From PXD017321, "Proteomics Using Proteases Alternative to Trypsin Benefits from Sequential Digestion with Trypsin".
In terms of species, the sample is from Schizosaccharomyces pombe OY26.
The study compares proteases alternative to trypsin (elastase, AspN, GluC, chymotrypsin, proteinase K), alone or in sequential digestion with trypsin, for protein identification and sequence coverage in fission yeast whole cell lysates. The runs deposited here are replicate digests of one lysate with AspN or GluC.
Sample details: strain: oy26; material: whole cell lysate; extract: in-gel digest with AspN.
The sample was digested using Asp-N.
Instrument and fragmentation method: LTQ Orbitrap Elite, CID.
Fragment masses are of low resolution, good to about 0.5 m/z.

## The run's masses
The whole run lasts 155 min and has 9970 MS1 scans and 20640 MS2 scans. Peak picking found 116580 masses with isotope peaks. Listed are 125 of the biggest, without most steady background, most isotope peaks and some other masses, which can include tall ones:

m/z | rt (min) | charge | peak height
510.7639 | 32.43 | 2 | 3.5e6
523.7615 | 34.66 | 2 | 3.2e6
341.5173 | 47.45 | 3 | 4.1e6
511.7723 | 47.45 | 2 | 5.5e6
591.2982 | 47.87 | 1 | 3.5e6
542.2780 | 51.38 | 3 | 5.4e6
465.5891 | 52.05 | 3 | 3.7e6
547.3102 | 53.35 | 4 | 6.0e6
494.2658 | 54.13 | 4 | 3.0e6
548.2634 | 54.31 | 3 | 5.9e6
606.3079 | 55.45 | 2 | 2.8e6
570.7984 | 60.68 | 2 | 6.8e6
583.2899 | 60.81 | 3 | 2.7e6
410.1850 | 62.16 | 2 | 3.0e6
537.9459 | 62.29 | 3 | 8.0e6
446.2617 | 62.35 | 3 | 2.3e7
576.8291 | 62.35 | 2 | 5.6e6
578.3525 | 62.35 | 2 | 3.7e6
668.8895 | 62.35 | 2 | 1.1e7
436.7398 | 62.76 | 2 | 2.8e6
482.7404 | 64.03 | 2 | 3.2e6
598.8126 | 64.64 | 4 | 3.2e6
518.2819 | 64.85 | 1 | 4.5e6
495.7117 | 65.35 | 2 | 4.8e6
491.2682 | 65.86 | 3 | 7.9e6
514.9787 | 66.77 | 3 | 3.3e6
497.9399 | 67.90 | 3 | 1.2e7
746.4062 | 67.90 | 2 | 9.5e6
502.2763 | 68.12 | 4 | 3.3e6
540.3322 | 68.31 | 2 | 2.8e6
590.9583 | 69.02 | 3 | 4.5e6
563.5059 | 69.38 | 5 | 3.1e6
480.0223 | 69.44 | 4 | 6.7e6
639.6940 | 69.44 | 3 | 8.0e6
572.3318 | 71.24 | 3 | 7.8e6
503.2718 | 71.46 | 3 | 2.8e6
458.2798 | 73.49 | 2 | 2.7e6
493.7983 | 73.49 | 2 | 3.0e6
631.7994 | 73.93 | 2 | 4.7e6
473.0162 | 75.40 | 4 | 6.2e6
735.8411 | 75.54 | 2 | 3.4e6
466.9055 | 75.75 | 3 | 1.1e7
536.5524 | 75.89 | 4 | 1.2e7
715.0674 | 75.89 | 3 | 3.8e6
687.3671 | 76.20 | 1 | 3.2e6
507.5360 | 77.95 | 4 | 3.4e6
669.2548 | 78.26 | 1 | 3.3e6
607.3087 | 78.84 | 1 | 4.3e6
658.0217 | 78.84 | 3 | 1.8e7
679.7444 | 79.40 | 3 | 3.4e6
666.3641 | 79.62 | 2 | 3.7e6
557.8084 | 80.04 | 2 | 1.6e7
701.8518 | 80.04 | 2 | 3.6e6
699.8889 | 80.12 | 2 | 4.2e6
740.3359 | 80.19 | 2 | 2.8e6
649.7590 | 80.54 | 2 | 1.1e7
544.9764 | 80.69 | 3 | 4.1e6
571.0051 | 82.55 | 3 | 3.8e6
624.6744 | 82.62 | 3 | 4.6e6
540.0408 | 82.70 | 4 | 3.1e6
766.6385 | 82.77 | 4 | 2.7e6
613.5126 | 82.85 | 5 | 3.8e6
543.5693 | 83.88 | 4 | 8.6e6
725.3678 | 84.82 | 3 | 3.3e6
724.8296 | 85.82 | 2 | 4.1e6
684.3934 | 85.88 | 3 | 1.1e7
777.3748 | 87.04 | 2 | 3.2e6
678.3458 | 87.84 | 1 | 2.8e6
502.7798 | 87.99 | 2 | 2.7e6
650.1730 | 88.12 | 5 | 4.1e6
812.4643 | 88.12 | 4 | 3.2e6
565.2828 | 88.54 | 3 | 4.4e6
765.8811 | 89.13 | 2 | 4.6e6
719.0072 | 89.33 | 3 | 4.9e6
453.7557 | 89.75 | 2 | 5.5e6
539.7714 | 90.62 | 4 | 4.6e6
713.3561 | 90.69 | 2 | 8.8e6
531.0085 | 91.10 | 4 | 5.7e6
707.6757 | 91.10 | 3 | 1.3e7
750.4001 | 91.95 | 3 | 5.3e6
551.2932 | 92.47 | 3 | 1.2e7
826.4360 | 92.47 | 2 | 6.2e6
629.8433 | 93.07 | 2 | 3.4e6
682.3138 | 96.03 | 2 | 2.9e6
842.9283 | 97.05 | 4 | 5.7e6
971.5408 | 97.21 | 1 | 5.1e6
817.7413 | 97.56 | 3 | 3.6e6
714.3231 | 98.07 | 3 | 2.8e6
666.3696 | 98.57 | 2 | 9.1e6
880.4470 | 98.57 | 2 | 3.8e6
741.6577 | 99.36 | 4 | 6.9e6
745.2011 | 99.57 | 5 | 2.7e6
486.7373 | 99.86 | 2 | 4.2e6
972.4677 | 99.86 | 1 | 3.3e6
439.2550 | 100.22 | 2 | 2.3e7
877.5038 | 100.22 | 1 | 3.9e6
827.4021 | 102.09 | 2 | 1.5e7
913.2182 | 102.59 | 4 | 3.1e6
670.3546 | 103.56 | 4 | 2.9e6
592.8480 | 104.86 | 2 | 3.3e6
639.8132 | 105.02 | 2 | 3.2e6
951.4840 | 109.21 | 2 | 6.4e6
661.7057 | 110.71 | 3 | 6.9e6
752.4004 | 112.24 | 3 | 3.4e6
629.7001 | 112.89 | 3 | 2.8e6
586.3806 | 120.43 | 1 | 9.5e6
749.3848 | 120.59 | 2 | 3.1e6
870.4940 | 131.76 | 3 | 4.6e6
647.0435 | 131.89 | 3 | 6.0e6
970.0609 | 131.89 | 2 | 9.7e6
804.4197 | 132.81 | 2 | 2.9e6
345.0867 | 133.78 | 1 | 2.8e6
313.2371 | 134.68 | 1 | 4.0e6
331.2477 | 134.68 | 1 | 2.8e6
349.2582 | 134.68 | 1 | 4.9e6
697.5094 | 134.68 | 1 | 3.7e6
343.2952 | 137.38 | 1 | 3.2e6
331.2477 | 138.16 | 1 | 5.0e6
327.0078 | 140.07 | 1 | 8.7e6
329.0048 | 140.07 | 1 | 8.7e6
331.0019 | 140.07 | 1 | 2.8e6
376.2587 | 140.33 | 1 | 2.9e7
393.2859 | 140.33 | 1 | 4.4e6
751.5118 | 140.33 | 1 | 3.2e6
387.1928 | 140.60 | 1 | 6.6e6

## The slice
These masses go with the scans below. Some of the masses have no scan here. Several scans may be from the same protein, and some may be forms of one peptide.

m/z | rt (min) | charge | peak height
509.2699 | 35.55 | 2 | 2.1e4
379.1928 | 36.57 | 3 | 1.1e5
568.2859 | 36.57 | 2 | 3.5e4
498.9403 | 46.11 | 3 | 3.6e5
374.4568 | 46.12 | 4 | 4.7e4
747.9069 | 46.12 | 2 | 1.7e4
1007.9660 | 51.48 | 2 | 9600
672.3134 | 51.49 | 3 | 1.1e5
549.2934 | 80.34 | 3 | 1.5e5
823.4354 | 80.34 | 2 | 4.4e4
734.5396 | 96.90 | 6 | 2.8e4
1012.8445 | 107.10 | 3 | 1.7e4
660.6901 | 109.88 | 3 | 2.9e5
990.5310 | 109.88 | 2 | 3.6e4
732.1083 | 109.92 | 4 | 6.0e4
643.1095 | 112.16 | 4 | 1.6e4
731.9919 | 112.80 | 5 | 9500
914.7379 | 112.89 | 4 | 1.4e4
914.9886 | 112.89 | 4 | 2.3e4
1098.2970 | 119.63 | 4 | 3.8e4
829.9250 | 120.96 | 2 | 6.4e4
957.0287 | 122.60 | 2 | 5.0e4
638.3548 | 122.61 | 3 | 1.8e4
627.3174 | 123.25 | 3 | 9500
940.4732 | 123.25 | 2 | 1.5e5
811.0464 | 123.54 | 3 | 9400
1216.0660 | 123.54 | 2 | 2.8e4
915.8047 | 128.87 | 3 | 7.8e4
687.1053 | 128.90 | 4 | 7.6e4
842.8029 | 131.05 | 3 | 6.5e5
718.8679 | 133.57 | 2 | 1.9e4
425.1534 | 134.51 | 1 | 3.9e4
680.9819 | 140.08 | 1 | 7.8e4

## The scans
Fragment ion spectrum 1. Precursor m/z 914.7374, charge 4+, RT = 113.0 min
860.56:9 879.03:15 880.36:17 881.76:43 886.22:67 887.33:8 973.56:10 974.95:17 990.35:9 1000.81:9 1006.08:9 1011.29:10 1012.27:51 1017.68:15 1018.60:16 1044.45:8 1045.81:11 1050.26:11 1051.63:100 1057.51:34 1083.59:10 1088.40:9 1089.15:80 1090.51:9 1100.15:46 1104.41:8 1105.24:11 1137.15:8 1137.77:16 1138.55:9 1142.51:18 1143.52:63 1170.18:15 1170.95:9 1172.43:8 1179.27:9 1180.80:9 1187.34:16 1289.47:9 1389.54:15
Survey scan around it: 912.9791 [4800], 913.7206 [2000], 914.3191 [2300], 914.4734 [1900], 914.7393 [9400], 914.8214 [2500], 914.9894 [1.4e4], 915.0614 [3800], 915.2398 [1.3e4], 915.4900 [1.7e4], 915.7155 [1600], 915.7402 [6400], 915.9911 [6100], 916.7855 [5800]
ID: DNYLTQLTLRVPSLARTLTQSFGAEVRHQQNV 90%
Fragment annotation: 880.36 y7, 1044.45 b9-H2O, 1137.77 y10, 1143.52 b20 2+, 1170.18 y21 2+

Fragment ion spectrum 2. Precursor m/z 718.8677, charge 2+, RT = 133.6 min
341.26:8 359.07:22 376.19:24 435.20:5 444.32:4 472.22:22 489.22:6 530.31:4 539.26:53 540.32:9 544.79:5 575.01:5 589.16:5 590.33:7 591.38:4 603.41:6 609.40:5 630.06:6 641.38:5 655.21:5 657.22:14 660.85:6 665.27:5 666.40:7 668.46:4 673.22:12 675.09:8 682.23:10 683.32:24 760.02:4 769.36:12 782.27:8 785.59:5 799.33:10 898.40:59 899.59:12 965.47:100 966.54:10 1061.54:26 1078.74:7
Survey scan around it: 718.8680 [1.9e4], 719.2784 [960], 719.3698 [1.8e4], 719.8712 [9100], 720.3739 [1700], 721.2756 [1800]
ID: DGWIPVMVYPFI 99%
Fragment annotation: 359.07 b3, 376.19 y3, 444.32 a4, 472.22 b4, 539.26 y4, 540.32 y4 isotope, 769.36 y6, 799.33 b7, 898.40 b8, 899.59 b8 isotope, 965.47 y8, 966.54 y8 isotope, 1061.54 b9

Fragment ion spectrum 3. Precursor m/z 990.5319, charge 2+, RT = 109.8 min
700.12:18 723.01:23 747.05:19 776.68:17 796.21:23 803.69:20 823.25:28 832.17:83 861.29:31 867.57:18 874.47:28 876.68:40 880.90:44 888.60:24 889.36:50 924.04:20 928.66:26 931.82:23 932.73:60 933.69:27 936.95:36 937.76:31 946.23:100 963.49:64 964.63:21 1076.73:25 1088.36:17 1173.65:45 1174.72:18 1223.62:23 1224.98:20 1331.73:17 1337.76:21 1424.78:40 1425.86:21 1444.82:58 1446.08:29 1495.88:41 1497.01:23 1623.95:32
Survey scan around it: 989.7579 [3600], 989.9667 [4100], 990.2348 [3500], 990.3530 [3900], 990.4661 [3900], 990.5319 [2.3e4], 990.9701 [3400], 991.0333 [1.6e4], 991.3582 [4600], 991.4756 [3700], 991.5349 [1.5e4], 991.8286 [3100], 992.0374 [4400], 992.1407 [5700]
ID: DIKQASNFLRGTIFEGLA 99%
Fragment annotation: 723.01 b13 2+, 803.69 y15-H2O 2+, 861.29 b15 2+, 867.57 y16-H2O 2+, 876.68 y16 2+, 924.04 y17-H2O 2+, 946.23 b17 2+, 963.49 y9, 964.63 y9 isotope, 1076.73 y10, 1173.65 b10, 1174.72 b10 isotope, 1223.62 y11, 1331.73 b12, 1337.76 y12, 1424.78 y13, 1425.86 y13 isotope, 1444.82 b13, 1495.88 y14, 1497.01 y14 isotope, 1623.95 y15

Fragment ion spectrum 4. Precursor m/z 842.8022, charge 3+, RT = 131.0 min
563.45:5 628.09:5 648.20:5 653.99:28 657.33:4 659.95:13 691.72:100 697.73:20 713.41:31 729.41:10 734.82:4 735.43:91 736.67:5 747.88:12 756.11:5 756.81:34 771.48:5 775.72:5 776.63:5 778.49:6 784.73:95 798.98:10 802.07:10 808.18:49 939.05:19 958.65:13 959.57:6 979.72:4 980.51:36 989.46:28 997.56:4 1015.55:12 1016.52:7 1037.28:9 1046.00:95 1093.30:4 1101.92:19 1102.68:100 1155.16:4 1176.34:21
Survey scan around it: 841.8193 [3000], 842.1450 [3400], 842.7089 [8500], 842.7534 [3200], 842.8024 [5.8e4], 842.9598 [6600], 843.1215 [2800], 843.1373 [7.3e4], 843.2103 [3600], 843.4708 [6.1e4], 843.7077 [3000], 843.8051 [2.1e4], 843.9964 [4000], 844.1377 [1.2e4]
ID: DSRNALNKLIEGLSGPPLTILFAS 90%
Fragment annotation: 563.45 b10 2+, 657.33 b6, 659.95 b19 3+, 697.73 b20 3+, 735.43 b21 3+, 747.88 b14-H2O 2+ or b14-NH3 2+, 756.81 b14 2+, 771.48 b7, 808.18 b23 3+, 958.65 y9, 959.57 y9 isotope, 989.46 b19 2+, 997.56 y10-H2O, 1015.55 y10, 1016.52 y10 isotope, 1046.00 b20 2+, 1093.30 b21-H2O 2+, 1102.68 y11

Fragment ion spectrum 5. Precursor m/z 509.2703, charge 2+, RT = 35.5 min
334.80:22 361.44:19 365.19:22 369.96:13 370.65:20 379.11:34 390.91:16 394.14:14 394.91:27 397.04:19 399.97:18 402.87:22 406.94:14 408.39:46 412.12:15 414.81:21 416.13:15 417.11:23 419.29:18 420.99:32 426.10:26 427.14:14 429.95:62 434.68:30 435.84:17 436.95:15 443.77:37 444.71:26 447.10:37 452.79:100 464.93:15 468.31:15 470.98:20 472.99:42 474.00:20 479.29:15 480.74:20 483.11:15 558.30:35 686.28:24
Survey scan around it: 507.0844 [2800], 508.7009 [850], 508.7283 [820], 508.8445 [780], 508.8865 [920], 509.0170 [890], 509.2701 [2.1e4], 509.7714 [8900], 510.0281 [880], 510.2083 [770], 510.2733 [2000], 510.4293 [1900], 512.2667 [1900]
ID: [Acetyl]-SGSRKQEAI 99%
Fragment annotation: 408.39 b7 2+, 412.12 b4-H2O, 443.77 b8 2+, 558.30 b5, 686.28 b6

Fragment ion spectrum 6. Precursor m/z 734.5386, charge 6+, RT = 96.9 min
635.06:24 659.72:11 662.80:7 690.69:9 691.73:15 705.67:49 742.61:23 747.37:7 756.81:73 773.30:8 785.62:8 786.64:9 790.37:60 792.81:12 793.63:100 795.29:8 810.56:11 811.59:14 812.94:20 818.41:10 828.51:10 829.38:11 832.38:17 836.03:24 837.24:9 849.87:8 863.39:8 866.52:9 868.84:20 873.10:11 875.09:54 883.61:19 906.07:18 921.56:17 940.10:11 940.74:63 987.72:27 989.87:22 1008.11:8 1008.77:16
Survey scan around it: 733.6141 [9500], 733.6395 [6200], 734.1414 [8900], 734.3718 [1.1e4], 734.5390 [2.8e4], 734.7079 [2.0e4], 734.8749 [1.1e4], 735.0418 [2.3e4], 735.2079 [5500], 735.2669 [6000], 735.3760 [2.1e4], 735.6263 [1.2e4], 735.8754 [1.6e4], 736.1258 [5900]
ID: DLNLSELKYGVFGFGDYEYWPRKEDKIYYNRPGKQL with an M+1 precursor 50%
Fragment annotation: 690.69 b12 2+ or y11 2+

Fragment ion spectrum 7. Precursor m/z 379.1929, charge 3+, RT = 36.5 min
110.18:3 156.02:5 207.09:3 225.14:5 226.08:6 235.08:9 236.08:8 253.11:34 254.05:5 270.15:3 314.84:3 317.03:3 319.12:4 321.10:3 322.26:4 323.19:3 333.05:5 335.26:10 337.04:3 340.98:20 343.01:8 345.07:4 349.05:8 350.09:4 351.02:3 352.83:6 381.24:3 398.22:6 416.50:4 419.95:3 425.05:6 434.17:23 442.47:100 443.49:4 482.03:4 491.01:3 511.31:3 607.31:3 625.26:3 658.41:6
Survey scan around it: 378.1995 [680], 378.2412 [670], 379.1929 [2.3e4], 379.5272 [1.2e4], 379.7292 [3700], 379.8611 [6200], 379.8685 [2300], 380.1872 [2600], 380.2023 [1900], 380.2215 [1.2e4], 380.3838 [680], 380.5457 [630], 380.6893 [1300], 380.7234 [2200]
ID: DHPQFIKNH 99%
Fragment annotation: 110.18 imm H, 156.02 y1, 225.14 a2, 235.08 b2-H2O, 253.11 b2, 270.15 y2, 340.98 y8 3+, 381.24 y3-NH3, 398.22 y3, 434.17 b7 2+, 442.47 y7 2+, 511.31 y4, 607.31 b5-H2O, 625.26 b5, 658.41 y5

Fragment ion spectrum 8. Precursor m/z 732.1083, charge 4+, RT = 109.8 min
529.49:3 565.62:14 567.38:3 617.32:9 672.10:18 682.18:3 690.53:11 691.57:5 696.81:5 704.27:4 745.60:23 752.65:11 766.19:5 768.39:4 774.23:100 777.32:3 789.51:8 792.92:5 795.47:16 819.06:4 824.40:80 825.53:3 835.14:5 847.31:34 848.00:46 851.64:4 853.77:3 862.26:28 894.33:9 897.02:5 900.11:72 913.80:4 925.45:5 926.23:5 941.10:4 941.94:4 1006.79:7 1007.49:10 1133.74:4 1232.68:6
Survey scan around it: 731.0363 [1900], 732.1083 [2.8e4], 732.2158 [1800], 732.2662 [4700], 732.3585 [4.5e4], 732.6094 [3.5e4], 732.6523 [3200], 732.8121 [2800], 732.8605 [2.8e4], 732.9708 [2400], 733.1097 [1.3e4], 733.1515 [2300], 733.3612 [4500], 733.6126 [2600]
ID: DLNLSELKYGVFGFGDYEYWPRKE 99%
Fragment annotation: 529.49 y4, 565.62 y13 3+, 567.38 b10 2+, 617.32 y15 3+ or b11 2+, 690.53 b12 2+, 745.60 y11 2+, 768.39 b7-NH3, 774.23 y12 2+, 795.47 y19 3+, 824.40 y20 3+, 847.31 y13 2+, 897.02 y14 2+, 900.11 y22 3+, 925.45 y15 2+, 1007.49 y7, 1133.74 b10, 1232.68 b11

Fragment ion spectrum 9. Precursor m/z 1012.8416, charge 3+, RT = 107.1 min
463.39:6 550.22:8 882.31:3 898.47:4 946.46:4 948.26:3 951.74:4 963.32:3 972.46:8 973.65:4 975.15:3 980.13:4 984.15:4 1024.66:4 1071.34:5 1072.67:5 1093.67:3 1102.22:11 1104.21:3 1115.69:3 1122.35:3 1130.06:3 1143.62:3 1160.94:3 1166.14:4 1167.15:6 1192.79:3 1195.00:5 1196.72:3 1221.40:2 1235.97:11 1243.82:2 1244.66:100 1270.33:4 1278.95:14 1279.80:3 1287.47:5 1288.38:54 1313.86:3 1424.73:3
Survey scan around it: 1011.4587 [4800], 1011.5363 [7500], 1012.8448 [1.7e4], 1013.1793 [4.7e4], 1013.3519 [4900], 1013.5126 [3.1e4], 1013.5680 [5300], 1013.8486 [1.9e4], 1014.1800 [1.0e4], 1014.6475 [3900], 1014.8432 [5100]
ID: DWVIRAGIITAVENGGANGAVHEGVSPEAF 90%
Fragment annotation: 463.39 y4, 550.22 y5, 972.46 y9, 973.65 y9 isotope, 1024.66 b9, 1166.14 b23 2+, 1196.72 b11, 1235.97 b25-NH3 2+, 1278.95 b26-H2O 2+

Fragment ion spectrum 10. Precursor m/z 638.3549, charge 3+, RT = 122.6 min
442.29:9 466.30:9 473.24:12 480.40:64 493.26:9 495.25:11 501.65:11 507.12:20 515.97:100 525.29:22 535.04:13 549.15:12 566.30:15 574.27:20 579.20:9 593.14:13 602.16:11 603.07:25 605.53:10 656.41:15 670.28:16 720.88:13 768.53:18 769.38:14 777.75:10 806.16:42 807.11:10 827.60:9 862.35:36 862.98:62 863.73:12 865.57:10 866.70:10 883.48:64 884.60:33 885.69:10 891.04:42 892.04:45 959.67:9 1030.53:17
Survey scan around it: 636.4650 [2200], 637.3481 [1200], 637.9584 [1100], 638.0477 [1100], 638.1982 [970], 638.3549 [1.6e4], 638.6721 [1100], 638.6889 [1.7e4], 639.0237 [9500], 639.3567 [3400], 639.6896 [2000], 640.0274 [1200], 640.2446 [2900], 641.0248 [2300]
ID: DARFVELGAAPLVTLGLGN 99%
Fragment annotation: 473.24 y5, 480.40 b9 2+, 515.97 b10 2+, 574.27 y6, 656.41 y7-NH3, 670.28 b13 2+, 720.88 b14 2+, 768.53 b15-H2O 2+ or y8-H2O, 777.75 b15 2+, 806.16 b16 2+, 862.98 b17 2+, 883.48 y9, 884.60 y9 isotope, 891.04 b18 2+, 959.67 b9, 1030.53 b10

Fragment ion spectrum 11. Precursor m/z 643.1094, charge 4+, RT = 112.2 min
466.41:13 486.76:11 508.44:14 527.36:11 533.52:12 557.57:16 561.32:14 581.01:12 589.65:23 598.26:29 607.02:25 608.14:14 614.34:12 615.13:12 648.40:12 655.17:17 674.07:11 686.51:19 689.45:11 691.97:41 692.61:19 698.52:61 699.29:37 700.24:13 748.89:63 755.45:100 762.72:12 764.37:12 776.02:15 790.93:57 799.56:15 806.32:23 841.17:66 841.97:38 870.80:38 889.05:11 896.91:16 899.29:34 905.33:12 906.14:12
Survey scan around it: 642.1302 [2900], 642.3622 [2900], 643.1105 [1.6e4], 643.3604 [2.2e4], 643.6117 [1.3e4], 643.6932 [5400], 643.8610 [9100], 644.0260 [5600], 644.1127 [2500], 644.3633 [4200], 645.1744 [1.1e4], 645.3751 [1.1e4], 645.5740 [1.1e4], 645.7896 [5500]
ID: DKFEQIQTALSMLHKIEGIRVL 99%
Fragment annotation: 557.57 y5, 589.65 y10 2+, 648.40 b5, 655.17 y11 2+, 686.51 y6, 698.52 y12 2+, 790.93 y14 2+, 799.56 y7, 841.17 y15 2+, 905.33 y16 2+

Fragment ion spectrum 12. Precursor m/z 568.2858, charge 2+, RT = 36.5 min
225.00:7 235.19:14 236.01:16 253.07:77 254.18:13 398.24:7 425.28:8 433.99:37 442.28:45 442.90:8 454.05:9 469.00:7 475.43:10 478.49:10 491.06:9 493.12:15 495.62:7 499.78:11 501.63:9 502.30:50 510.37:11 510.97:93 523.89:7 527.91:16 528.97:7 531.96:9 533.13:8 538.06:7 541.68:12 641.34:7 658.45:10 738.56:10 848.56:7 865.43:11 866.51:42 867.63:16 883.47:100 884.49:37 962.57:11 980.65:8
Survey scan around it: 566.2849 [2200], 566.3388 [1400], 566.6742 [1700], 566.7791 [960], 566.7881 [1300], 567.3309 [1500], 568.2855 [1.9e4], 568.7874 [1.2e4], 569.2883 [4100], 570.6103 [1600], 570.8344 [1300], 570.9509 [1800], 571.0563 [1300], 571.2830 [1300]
Same neutral mass as scan 7, at another charge and at about the same time. Shared peaks include scan 7's b2, b7 2+, y3, y5 and y7 2+.
ID: DHPQFIKNH 99%
Fragment annotation: 225.00 a2, 235.19 b2-H2O, 253.07 b2, 398.24 y3, 433.99 b7 2+, 442.28 y7 2+, 478.49 b4, 491.06 b8 2+, 510.97 y8 2+, 641.34 y5-NH3, 658.45 y5, 738.56 b6, 848.56 b7-H2O, 866.51 b7, 867.63 b7 isotope, 883.47 y7, 884.49 y7 isotope, 962.57 b8-H2O, 980.65 b8

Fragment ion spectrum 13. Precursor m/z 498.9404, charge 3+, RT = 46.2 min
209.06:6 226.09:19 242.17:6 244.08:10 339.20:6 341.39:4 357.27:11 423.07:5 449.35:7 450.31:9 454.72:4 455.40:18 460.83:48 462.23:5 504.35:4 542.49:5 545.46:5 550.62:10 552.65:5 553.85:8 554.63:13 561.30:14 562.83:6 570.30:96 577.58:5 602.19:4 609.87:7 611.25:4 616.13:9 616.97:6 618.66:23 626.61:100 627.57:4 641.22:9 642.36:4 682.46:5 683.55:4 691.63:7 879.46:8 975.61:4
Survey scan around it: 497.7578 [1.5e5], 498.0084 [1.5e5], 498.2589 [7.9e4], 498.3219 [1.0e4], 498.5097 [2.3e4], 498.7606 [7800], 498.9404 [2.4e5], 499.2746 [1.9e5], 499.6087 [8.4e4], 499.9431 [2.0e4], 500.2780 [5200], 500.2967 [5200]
ID: DKIYYNRPGKQL 99%
Fragment annotation: 226.09 b2-H2O, 242.17 y2-H2O, 244.08 b2, 339.20 b3-H2O, 357.27 b3, 455.40 b11 3+, 460.83 y11 3+, 542.49 y5, 545.46 b9-H2O 2+, 554.63 b9 2+, 561.30 y9-NH3 2+ or y9-H2O 2+, 570.30 y9 2+, 618.66 b10 2+, 626.61 y10 2+, 682.46 b11 2+, 975.61 y8

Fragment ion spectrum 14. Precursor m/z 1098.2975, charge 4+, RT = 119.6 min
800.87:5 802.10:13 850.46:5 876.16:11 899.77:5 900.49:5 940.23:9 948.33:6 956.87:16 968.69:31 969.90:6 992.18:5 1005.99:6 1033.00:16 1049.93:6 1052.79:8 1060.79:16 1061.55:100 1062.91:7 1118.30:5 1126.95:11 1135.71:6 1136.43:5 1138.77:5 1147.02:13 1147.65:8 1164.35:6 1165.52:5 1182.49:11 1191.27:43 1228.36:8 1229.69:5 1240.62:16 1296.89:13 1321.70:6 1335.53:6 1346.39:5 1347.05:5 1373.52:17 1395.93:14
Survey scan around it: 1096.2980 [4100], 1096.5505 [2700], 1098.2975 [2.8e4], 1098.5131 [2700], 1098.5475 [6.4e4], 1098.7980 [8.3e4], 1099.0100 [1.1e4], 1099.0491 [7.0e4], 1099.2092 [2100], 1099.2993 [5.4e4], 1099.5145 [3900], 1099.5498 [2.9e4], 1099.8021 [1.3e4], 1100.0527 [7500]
ID: DDFPIEELGNEKNVVVLVSTAGQGEFPQNGREFWEAIKGA 90%
Fragment annotation: 800.87 b14 2+, 802.10 y14 2+, 850.46 b15 2+, 940.23 y16 2+, 956.87 b17 2+, 968.69 y17 2+, 1005.99 b18 2+, 1126.95 b21-H2O 2+ or b21-NH3 2+, 1135.71 b21 2+, 1147.02 y21 2+, 1164.35 b22 2+, 1182.49 y33 3+, 1228.36 b23 2+, 1296.89 y24 2+, 1346.39 y25 2+, 1395.93 y26 2+

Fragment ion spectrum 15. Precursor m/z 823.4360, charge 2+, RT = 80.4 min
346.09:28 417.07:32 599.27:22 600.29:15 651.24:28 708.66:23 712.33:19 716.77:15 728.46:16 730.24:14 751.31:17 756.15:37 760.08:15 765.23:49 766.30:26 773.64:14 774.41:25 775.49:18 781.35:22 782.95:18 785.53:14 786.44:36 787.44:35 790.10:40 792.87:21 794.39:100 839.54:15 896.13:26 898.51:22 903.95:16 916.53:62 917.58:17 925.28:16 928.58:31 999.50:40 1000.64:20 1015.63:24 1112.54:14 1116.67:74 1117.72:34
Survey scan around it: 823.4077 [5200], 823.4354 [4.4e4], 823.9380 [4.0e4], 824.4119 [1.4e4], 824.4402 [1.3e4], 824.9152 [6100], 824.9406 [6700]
ID: DDDAITVLQETKKAV 99%
Fragment annotation: 346.09 b3, 417.07 b4, 708.66 y13 2+, 712.33 b7-H2O, 730.24 b7, 786.44 y7-NH3, 898.51 y8-H2O, 916.53 y8, 917.58 y8 isotope, 1015.63 y9, 1116.67 y10, 1117.72 y10 isotope

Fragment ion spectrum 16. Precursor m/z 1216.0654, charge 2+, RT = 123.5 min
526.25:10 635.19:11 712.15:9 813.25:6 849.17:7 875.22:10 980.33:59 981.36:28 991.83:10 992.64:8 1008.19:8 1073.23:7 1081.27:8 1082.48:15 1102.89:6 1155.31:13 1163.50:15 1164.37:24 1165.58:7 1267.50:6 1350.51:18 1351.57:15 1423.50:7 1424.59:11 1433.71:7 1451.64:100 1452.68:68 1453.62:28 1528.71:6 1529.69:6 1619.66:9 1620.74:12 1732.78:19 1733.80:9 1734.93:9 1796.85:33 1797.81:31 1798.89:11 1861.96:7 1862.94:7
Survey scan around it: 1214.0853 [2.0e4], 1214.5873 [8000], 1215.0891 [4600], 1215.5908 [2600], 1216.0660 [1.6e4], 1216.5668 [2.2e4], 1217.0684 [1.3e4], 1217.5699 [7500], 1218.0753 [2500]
ID: DIGYWPLYRWTPALEDGEYS 99%
Fragment annotation: 635.19 b5, 712.15 y12 2+, 980.33 y9, 981.36 y9 isotope, 991.83 y16 2+, 1081.27 y10, 1163.50 b19 2+, 1164.37 b9, 1267.50 y11, 1350.51 b10, 1351.57 b10 isotope, 1423.50 y12, 1433.71 b11-H2O, 1451.64 b11, 1452.68 b11 isotope, 1619.66 b13, 1732.78 b14, 1733.80 b14 isotope, 1796.85 y15, 1797.81 y15 isotope, 1861.96 b15, 1862.94 b15 isotope

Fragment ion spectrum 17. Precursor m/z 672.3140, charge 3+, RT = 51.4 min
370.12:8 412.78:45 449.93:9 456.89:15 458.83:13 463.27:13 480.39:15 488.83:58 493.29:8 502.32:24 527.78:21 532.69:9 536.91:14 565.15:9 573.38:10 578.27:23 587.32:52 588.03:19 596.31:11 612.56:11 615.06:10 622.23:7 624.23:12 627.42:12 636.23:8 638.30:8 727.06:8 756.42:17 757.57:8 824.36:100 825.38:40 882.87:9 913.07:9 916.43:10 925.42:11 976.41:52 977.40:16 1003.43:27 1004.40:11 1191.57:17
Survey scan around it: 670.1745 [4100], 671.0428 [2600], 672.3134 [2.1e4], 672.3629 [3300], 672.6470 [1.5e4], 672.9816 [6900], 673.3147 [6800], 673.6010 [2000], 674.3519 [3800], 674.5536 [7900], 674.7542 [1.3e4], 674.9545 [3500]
ID: DVARNVTC[Carbamidomethyl]SSTPNNETIH 90%
Fragment annotation: 370.12 y3, 412.78 y7 2+, 458.83 b8 2+, 463.27 y8 2+, 493.29 b9-H2O 2+, 502.32 b9 2+, 536.91 b10-H2O 2+, 587.32 b11-H2O 2+, 596.31 b11 2+, 622.23 y11-NH3 2+, 638.30 b6-NH3, 756.42 b7, 757.57 b7 isotope, 824.36 y7, 825.38 y7 isotope, 916.43 b8, 925.42 y8, 1003.43 b9, 1004.40 b9 isotope, 1191.57 b11

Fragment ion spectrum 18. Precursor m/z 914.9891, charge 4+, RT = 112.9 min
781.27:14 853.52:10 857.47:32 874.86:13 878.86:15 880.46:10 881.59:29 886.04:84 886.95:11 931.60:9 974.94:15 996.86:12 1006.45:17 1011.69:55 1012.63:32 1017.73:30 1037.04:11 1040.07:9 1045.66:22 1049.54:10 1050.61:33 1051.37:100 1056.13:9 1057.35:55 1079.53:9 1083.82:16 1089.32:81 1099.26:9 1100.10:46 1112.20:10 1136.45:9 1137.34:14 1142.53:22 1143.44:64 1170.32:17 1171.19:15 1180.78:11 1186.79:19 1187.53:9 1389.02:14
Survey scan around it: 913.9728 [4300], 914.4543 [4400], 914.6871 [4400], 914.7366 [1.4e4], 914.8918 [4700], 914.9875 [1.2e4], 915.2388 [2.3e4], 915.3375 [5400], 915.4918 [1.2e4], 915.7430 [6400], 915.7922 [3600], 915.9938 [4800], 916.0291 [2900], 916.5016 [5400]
ID: DNYLTQLTLRVPSLARTLTQSFGAEVRHQQNV with an M+1 precursor 90%
Fragment annotation: 781.27 y6, 857.47 y15 2+, 880.46 y7, 1057.35 b28 3+, 1079.53 b19 2+, 1143.44 b20 2+, 1170.32 y21 2+, 1186.79 b21 2+, 1389.02 b25 2+

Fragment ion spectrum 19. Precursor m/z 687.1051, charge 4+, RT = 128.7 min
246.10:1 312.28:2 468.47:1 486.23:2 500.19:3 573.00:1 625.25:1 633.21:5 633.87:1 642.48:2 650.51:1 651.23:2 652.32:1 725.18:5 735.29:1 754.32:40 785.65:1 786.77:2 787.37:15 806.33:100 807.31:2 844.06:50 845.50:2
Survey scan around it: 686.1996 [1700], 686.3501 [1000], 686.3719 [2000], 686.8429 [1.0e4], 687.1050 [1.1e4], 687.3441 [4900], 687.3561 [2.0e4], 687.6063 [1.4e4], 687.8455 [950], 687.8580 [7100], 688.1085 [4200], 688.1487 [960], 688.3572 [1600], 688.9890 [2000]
ID: DTLGVSTFVEKVEEVLGYKFEEAR 90%
Fragment annotation: 312.28 b3-H2O, 500.19 y8 2+, 633.21 y5-H2O, 642.48 y16 3+, 651.23 y5, 652.32 y5 isotope, 725.18 y18 3+, 754.32 y19 3+, 787.37 y20 3+, 806.33 y21 3+, 844.06 y22 3+

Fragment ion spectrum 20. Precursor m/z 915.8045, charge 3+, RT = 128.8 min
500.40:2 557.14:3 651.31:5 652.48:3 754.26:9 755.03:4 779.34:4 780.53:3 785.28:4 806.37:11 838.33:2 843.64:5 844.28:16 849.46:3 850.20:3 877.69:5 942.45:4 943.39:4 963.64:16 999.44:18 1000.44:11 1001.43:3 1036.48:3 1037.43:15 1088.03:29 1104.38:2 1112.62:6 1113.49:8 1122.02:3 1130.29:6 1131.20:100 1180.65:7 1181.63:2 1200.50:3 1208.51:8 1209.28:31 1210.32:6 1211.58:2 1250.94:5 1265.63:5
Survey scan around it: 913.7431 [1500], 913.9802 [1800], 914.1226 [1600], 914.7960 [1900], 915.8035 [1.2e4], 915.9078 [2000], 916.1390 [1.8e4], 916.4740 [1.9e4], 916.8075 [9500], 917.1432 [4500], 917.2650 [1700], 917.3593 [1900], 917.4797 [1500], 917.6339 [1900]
Same neutral mass as scan 19, at another charge and at about the same time. Recurring here: that scan's y5, y8 2+, y19 3+ and y21 3+.
ID: DTLGVSTFVEKVEEVLGYKFEEAR 99%
Fragment annotation: 500.40 y8 2+, 651.31 y5, 652.48 y5 isotope, 754.26 y19 3+, 779.34 y6, 806.37 y21 3+, 942.45 y7, 999.44 y8, 1000.44 y8 isotope, 1036.48 y17 2+, 1211.58 y10

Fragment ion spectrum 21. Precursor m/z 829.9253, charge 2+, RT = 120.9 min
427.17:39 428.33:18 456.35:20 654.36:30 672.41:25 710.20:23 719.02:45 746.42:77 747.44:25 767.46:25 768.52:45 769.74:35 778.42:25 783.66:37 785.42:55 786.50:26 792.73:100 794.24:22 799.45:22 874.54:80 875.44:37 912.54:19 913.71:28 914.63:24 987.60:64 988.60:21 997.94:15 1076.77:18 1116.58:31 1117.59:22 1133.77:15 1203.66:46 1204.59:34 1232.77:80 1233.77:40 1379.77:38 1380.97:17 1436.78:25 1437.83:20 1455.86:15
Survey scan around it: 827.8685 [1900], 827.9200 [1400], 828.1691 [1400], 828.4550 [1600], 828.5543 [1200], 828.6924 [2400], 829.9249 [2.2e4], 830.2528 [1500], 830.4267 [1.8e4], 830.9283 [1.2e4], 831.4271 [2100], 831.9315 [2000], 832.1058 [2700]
ID: DLNLSELKYGVFGFG 99%
Fragment annotation: 427.17 y4, 456.35 b4, 654.36 b6-H2O, 672.41 b6, 719.02 b13 2+, 746.42 y7, 747.44 y7 isotope, 767.46 b7-H2O, 785.42 b7, 786.50 b7 isotope, 792.73 b14 2+, 874.54 y8, 875.44 y8 isotope, 987.60 y9, 988.60 y9 isotope, 1076.77 b9, 1116.58 y10, 1117.59 y10 isotope, 1133.77 b10, 1203.66 y11, 1204.59 y11 isotope, 1232.77 b11, 1233.77 b11 isotope, 1379.77 b12, 1436.78 b13, 1437.83 b13 isotope

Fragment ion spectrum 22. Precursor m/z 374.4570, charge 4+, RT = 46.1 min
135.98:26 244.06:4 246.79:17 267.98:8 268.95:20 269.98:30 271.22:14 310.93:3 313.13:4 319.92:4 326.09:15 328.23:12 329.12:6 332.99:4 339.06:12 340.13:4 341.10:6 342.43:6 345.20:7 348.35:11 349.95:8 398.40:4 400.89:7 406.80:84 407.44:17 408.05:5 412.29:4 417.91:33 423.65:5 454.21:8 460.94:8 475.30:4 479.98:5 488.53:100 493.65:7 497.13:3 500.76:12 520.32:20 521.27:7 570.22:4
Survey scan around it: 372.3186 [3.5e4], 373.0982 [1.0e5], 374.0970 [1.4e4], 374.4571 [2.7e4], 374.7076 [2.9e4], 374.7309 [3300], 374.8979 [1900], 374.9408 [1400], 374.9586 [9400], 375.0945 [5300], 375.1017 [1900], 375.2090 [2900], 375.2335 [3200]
ID: DKIYYNRPGKQL 99%
Fragment annotation: 135.98 imm Y, 244.06 b2, 326.09 y8 3+, 339.06 b3-H2O, 349.95 y6 2+, 406.80 y7 2+, 417.91 y10 3+, 460.94 y11 3+, 488.53 y8 2+, 520.32 b4, 521.27 b4 isotope

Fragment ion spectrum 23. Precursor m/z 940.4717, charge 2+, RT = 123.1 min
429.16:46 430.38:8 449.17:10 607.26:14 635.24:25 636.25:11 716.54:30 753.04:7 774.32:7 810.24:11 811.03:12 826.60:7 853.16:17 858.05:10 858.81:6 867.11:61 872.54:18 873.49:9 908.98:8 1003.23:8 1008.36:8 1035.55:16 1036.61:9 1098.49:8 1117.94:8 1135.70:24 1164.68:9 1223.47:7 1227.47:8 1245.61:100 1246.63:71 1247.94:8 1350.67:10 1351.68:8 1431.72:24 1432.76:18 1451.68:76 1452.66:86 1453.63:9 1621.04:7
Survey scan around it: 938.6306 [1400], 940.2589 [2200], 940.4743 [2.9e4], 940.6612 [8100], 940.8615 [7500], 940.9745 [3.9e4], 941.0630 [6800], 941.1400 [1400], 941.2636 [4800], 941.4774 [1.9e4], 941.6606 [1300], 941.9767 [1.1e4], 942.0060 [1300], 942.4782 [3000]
Compared with scan 16, this peptide measures about 551.19 Da lighter. Shared peaks include that scan's b5, b9, b10 and b11. Shifted by that mass: that scan's y9 to 429.16 (y4 here), y12 to 872.54 (y7 here), y15 to 1245.61 (y10 here).
ID: DIGYWPLYRWTPALE 99%
Fragment annotation: 429.16 y4, 449.17 b4, 607.26 a5, 635.24 b5, 636.25 b5 isotope, 716.54 y11 2+ or y6, 826.60 y13 2+, 867.11 b14 2+, 872.54 y7, 873.49 y7 isotope, 1008.36 b8, 1035.55 y8, 1036.61 y8 isotope, 1164.68 b9, 1245.61 y10, 1246.63 y10 isotope, 1350.67 b10, 1351.68 b10 isotope, 1431.72 y11, 1432.76 y11 isotope, 1451.68 b11, 1452.66 b11 isotope

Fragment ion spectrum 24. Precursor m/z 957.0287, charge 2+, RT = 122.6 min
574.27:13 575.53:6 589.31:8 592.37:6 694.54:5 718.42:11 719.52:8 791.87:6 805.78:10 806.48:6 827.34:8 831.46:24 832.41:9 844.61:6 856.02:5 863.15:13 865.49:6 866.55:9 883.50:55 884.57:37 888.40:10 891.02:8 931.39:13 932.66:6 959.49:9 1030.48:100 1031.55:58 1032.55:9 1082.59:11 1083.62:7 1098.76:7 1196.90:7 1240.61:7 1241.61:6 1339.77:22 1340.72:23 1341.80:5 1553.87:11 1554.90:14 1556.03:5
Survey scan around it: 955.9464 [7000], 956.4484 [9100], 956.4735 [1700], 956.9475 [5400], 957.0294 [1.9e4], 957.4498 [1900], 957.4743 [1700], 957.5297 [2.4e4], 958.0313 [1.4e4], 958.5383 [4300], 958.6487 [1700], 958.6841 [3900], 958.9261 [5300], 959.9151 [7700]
Same neutral mass as scan 10, in a different charge state and at about the same time. Recurring here: that scan's b9, b10, y6 and y9.
ID: DARFVELGAAPLVTLGLGN 99%
Fragment annotation: 574.27 y6, 589.31 b5, 718.42 b6, 831.46 b7, 832.41 b7 isotope, 865.49 y9-H2O, 866.55 y9-NH3, 883.50 y9, 884.57 y9 isotope, 888.40 b8, 959.49 b9, 1030.48 b10, 1031.55 b10 isotope, 1082.59 y12, 1083.62 y12 isotope, 1240.61 b12, 1241.61 b12 isotope, 1339.77 b13, 1340.72 b13 isotope, 1553.87 b15

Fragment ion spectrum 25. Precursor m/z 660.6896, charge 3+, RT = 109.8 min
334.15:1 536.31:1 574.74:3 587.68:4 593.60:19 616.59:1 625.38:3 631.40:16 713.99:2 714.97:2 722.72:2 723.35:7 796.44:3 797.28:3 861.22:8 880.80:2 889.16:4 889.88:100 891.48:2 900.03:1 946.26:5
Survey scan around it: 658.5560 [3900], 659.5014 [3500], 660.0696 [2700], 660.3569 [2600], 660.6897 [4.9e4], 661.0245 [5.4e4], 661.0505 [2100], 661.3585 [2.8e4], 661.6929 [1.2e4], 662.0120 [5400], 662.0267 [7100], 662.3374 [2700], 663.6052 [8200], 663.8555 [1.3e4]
The same neutral mass as scan 3, in a different charge state and at about the same time. Recurring here: scan 3's b13 2+, b15 2+ and b17 2+.
ID: DIKQASNFLRGTIFEGLA 90%
Fragment annotation: 536.31 y5, 593.60 b16 3+, 625.38 b6-H2O, 631.40 y6-H2O or b17 3+, 723.35 b13 2+, 796.44 b14 2+, 861.22 b15 2+, 889.88 b16 2+, 946.26 b17 2+

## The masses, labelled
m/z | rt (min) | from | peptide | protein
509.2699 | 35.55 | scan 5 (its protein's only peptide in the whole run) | [Acetyl]-SGSRKQEAI | ucp10 (rests on one peptide)
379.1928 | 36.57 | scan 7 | DHPQFIKNH | sir1
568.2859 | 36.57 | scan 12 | DHPQFIKNH | sir1
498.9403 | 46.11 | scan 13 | DKIYYNRPGKQL | sir1
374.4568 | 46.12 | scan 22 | DKIYYNRPGKQL | sir1
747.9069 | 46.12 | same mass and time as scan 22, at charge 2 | DKIYYNRPGKQL | sir1
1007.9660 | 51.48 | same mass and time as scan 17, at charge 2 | DVARNVTC[Carbamidomethyl]SSTPNNETIH | sir1
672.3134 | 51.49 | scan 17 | DVARNVTC[Carbamidomethyl]SSTPNNETIH | sir1
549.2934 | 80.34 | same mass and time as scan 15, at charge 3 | DDDAITVLQETKKAV | sir1
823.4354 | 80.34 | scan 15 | DDDAITVLQETKKAV | sir1
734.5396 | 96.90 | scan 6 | DLNLSELKYGVFGFGDYEYWPRKEDKIYYNRPGKQL with an M+1 precursor (uncertain) | sir1, if the peptide is right
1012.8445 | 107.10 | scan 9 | DWVIRAGIITAVENGGANGAVHEGVSPEAF | sir1
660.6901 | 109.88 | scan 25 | DIKQASNFLRGTIFEGLA | sir1
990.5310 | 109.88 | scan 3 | DIKQASNFLRGTIFEGLA | sir1
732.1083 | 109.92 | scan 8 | DLNLSELKYGVFGFGDYEYWPRKE | sir1
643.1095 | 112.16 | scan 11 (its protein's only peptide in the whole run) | DKFEQIQTALSMLHKIEGIRVL | fol1 (rests on one peptide)
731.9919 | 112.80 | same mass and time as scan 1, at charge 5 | DNYLTQLTLRVPSLARTLTQSFGAEVRHQQNV | sir1
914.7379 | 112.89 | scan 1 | DNYLTQLTLRVPSLARTLTQSFGAEVRHQQNV | sir1
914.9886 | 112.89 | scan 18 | DNYLTQLTLRVPSLARTLTQSFGAEVRHQQNV with an M+1 precursor | sir1
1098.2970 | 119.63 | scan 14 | DDFPIEELGNEKNVVVLVSTAGQGEFPQNGREFWEAIKGA | sir1
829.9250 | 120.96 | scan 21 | DLNLSELKYGVFGFG | sir1
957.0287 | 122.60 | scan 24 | DARFVELGAAPLVTLGLGN | sir1
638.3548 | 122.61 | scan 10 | DARFVELGAAPLVTLGLGN | sir1
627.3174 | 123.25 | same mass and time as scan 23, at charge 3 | DIGYWPLYRWTPALE | sir1
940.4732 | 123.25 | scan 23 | DIGYWPLYRWTPALE | sir1
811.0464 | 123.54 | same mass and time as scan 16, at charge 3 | DIGYWPLYRWTPALEDGEYS | sir1
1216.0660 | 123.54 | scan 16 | DIGYWPLYRWTPALEDGEYS | sir1
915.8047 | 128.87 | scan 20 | DTLGVSTFVEKVEEVLGYKFEEAR | sir1
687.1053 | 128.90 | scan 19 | DTLGVSTFVEKVEEVLGYKFEEAR | sir1
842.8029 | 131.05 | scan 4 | DSRNALNKLIEGLSGPPLTILFAS | sir1
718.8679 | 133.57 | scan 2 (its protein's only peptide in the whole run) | DGWIPVMVYPFI | alg9 (rests on one peptide)
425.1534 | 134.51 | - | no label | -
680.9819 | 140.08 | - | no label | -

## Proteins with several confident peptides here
- Scans 1, 3, 4, 7, 8, 9, 10, 12, 13, 14, 15, 16, 17, 18, 19, 20, 21, 22, 23, 24 and 25: 15 peptides of Sulfite reductase [NADPH] subunit beta (sir1, Q1K9C2). These scans cover residues 625-659, 679-734, 763-857, 898-915, 1027-1044, 1198-1230 and 1444-1473 of its 1473 residues. Scan 6 may belong here too.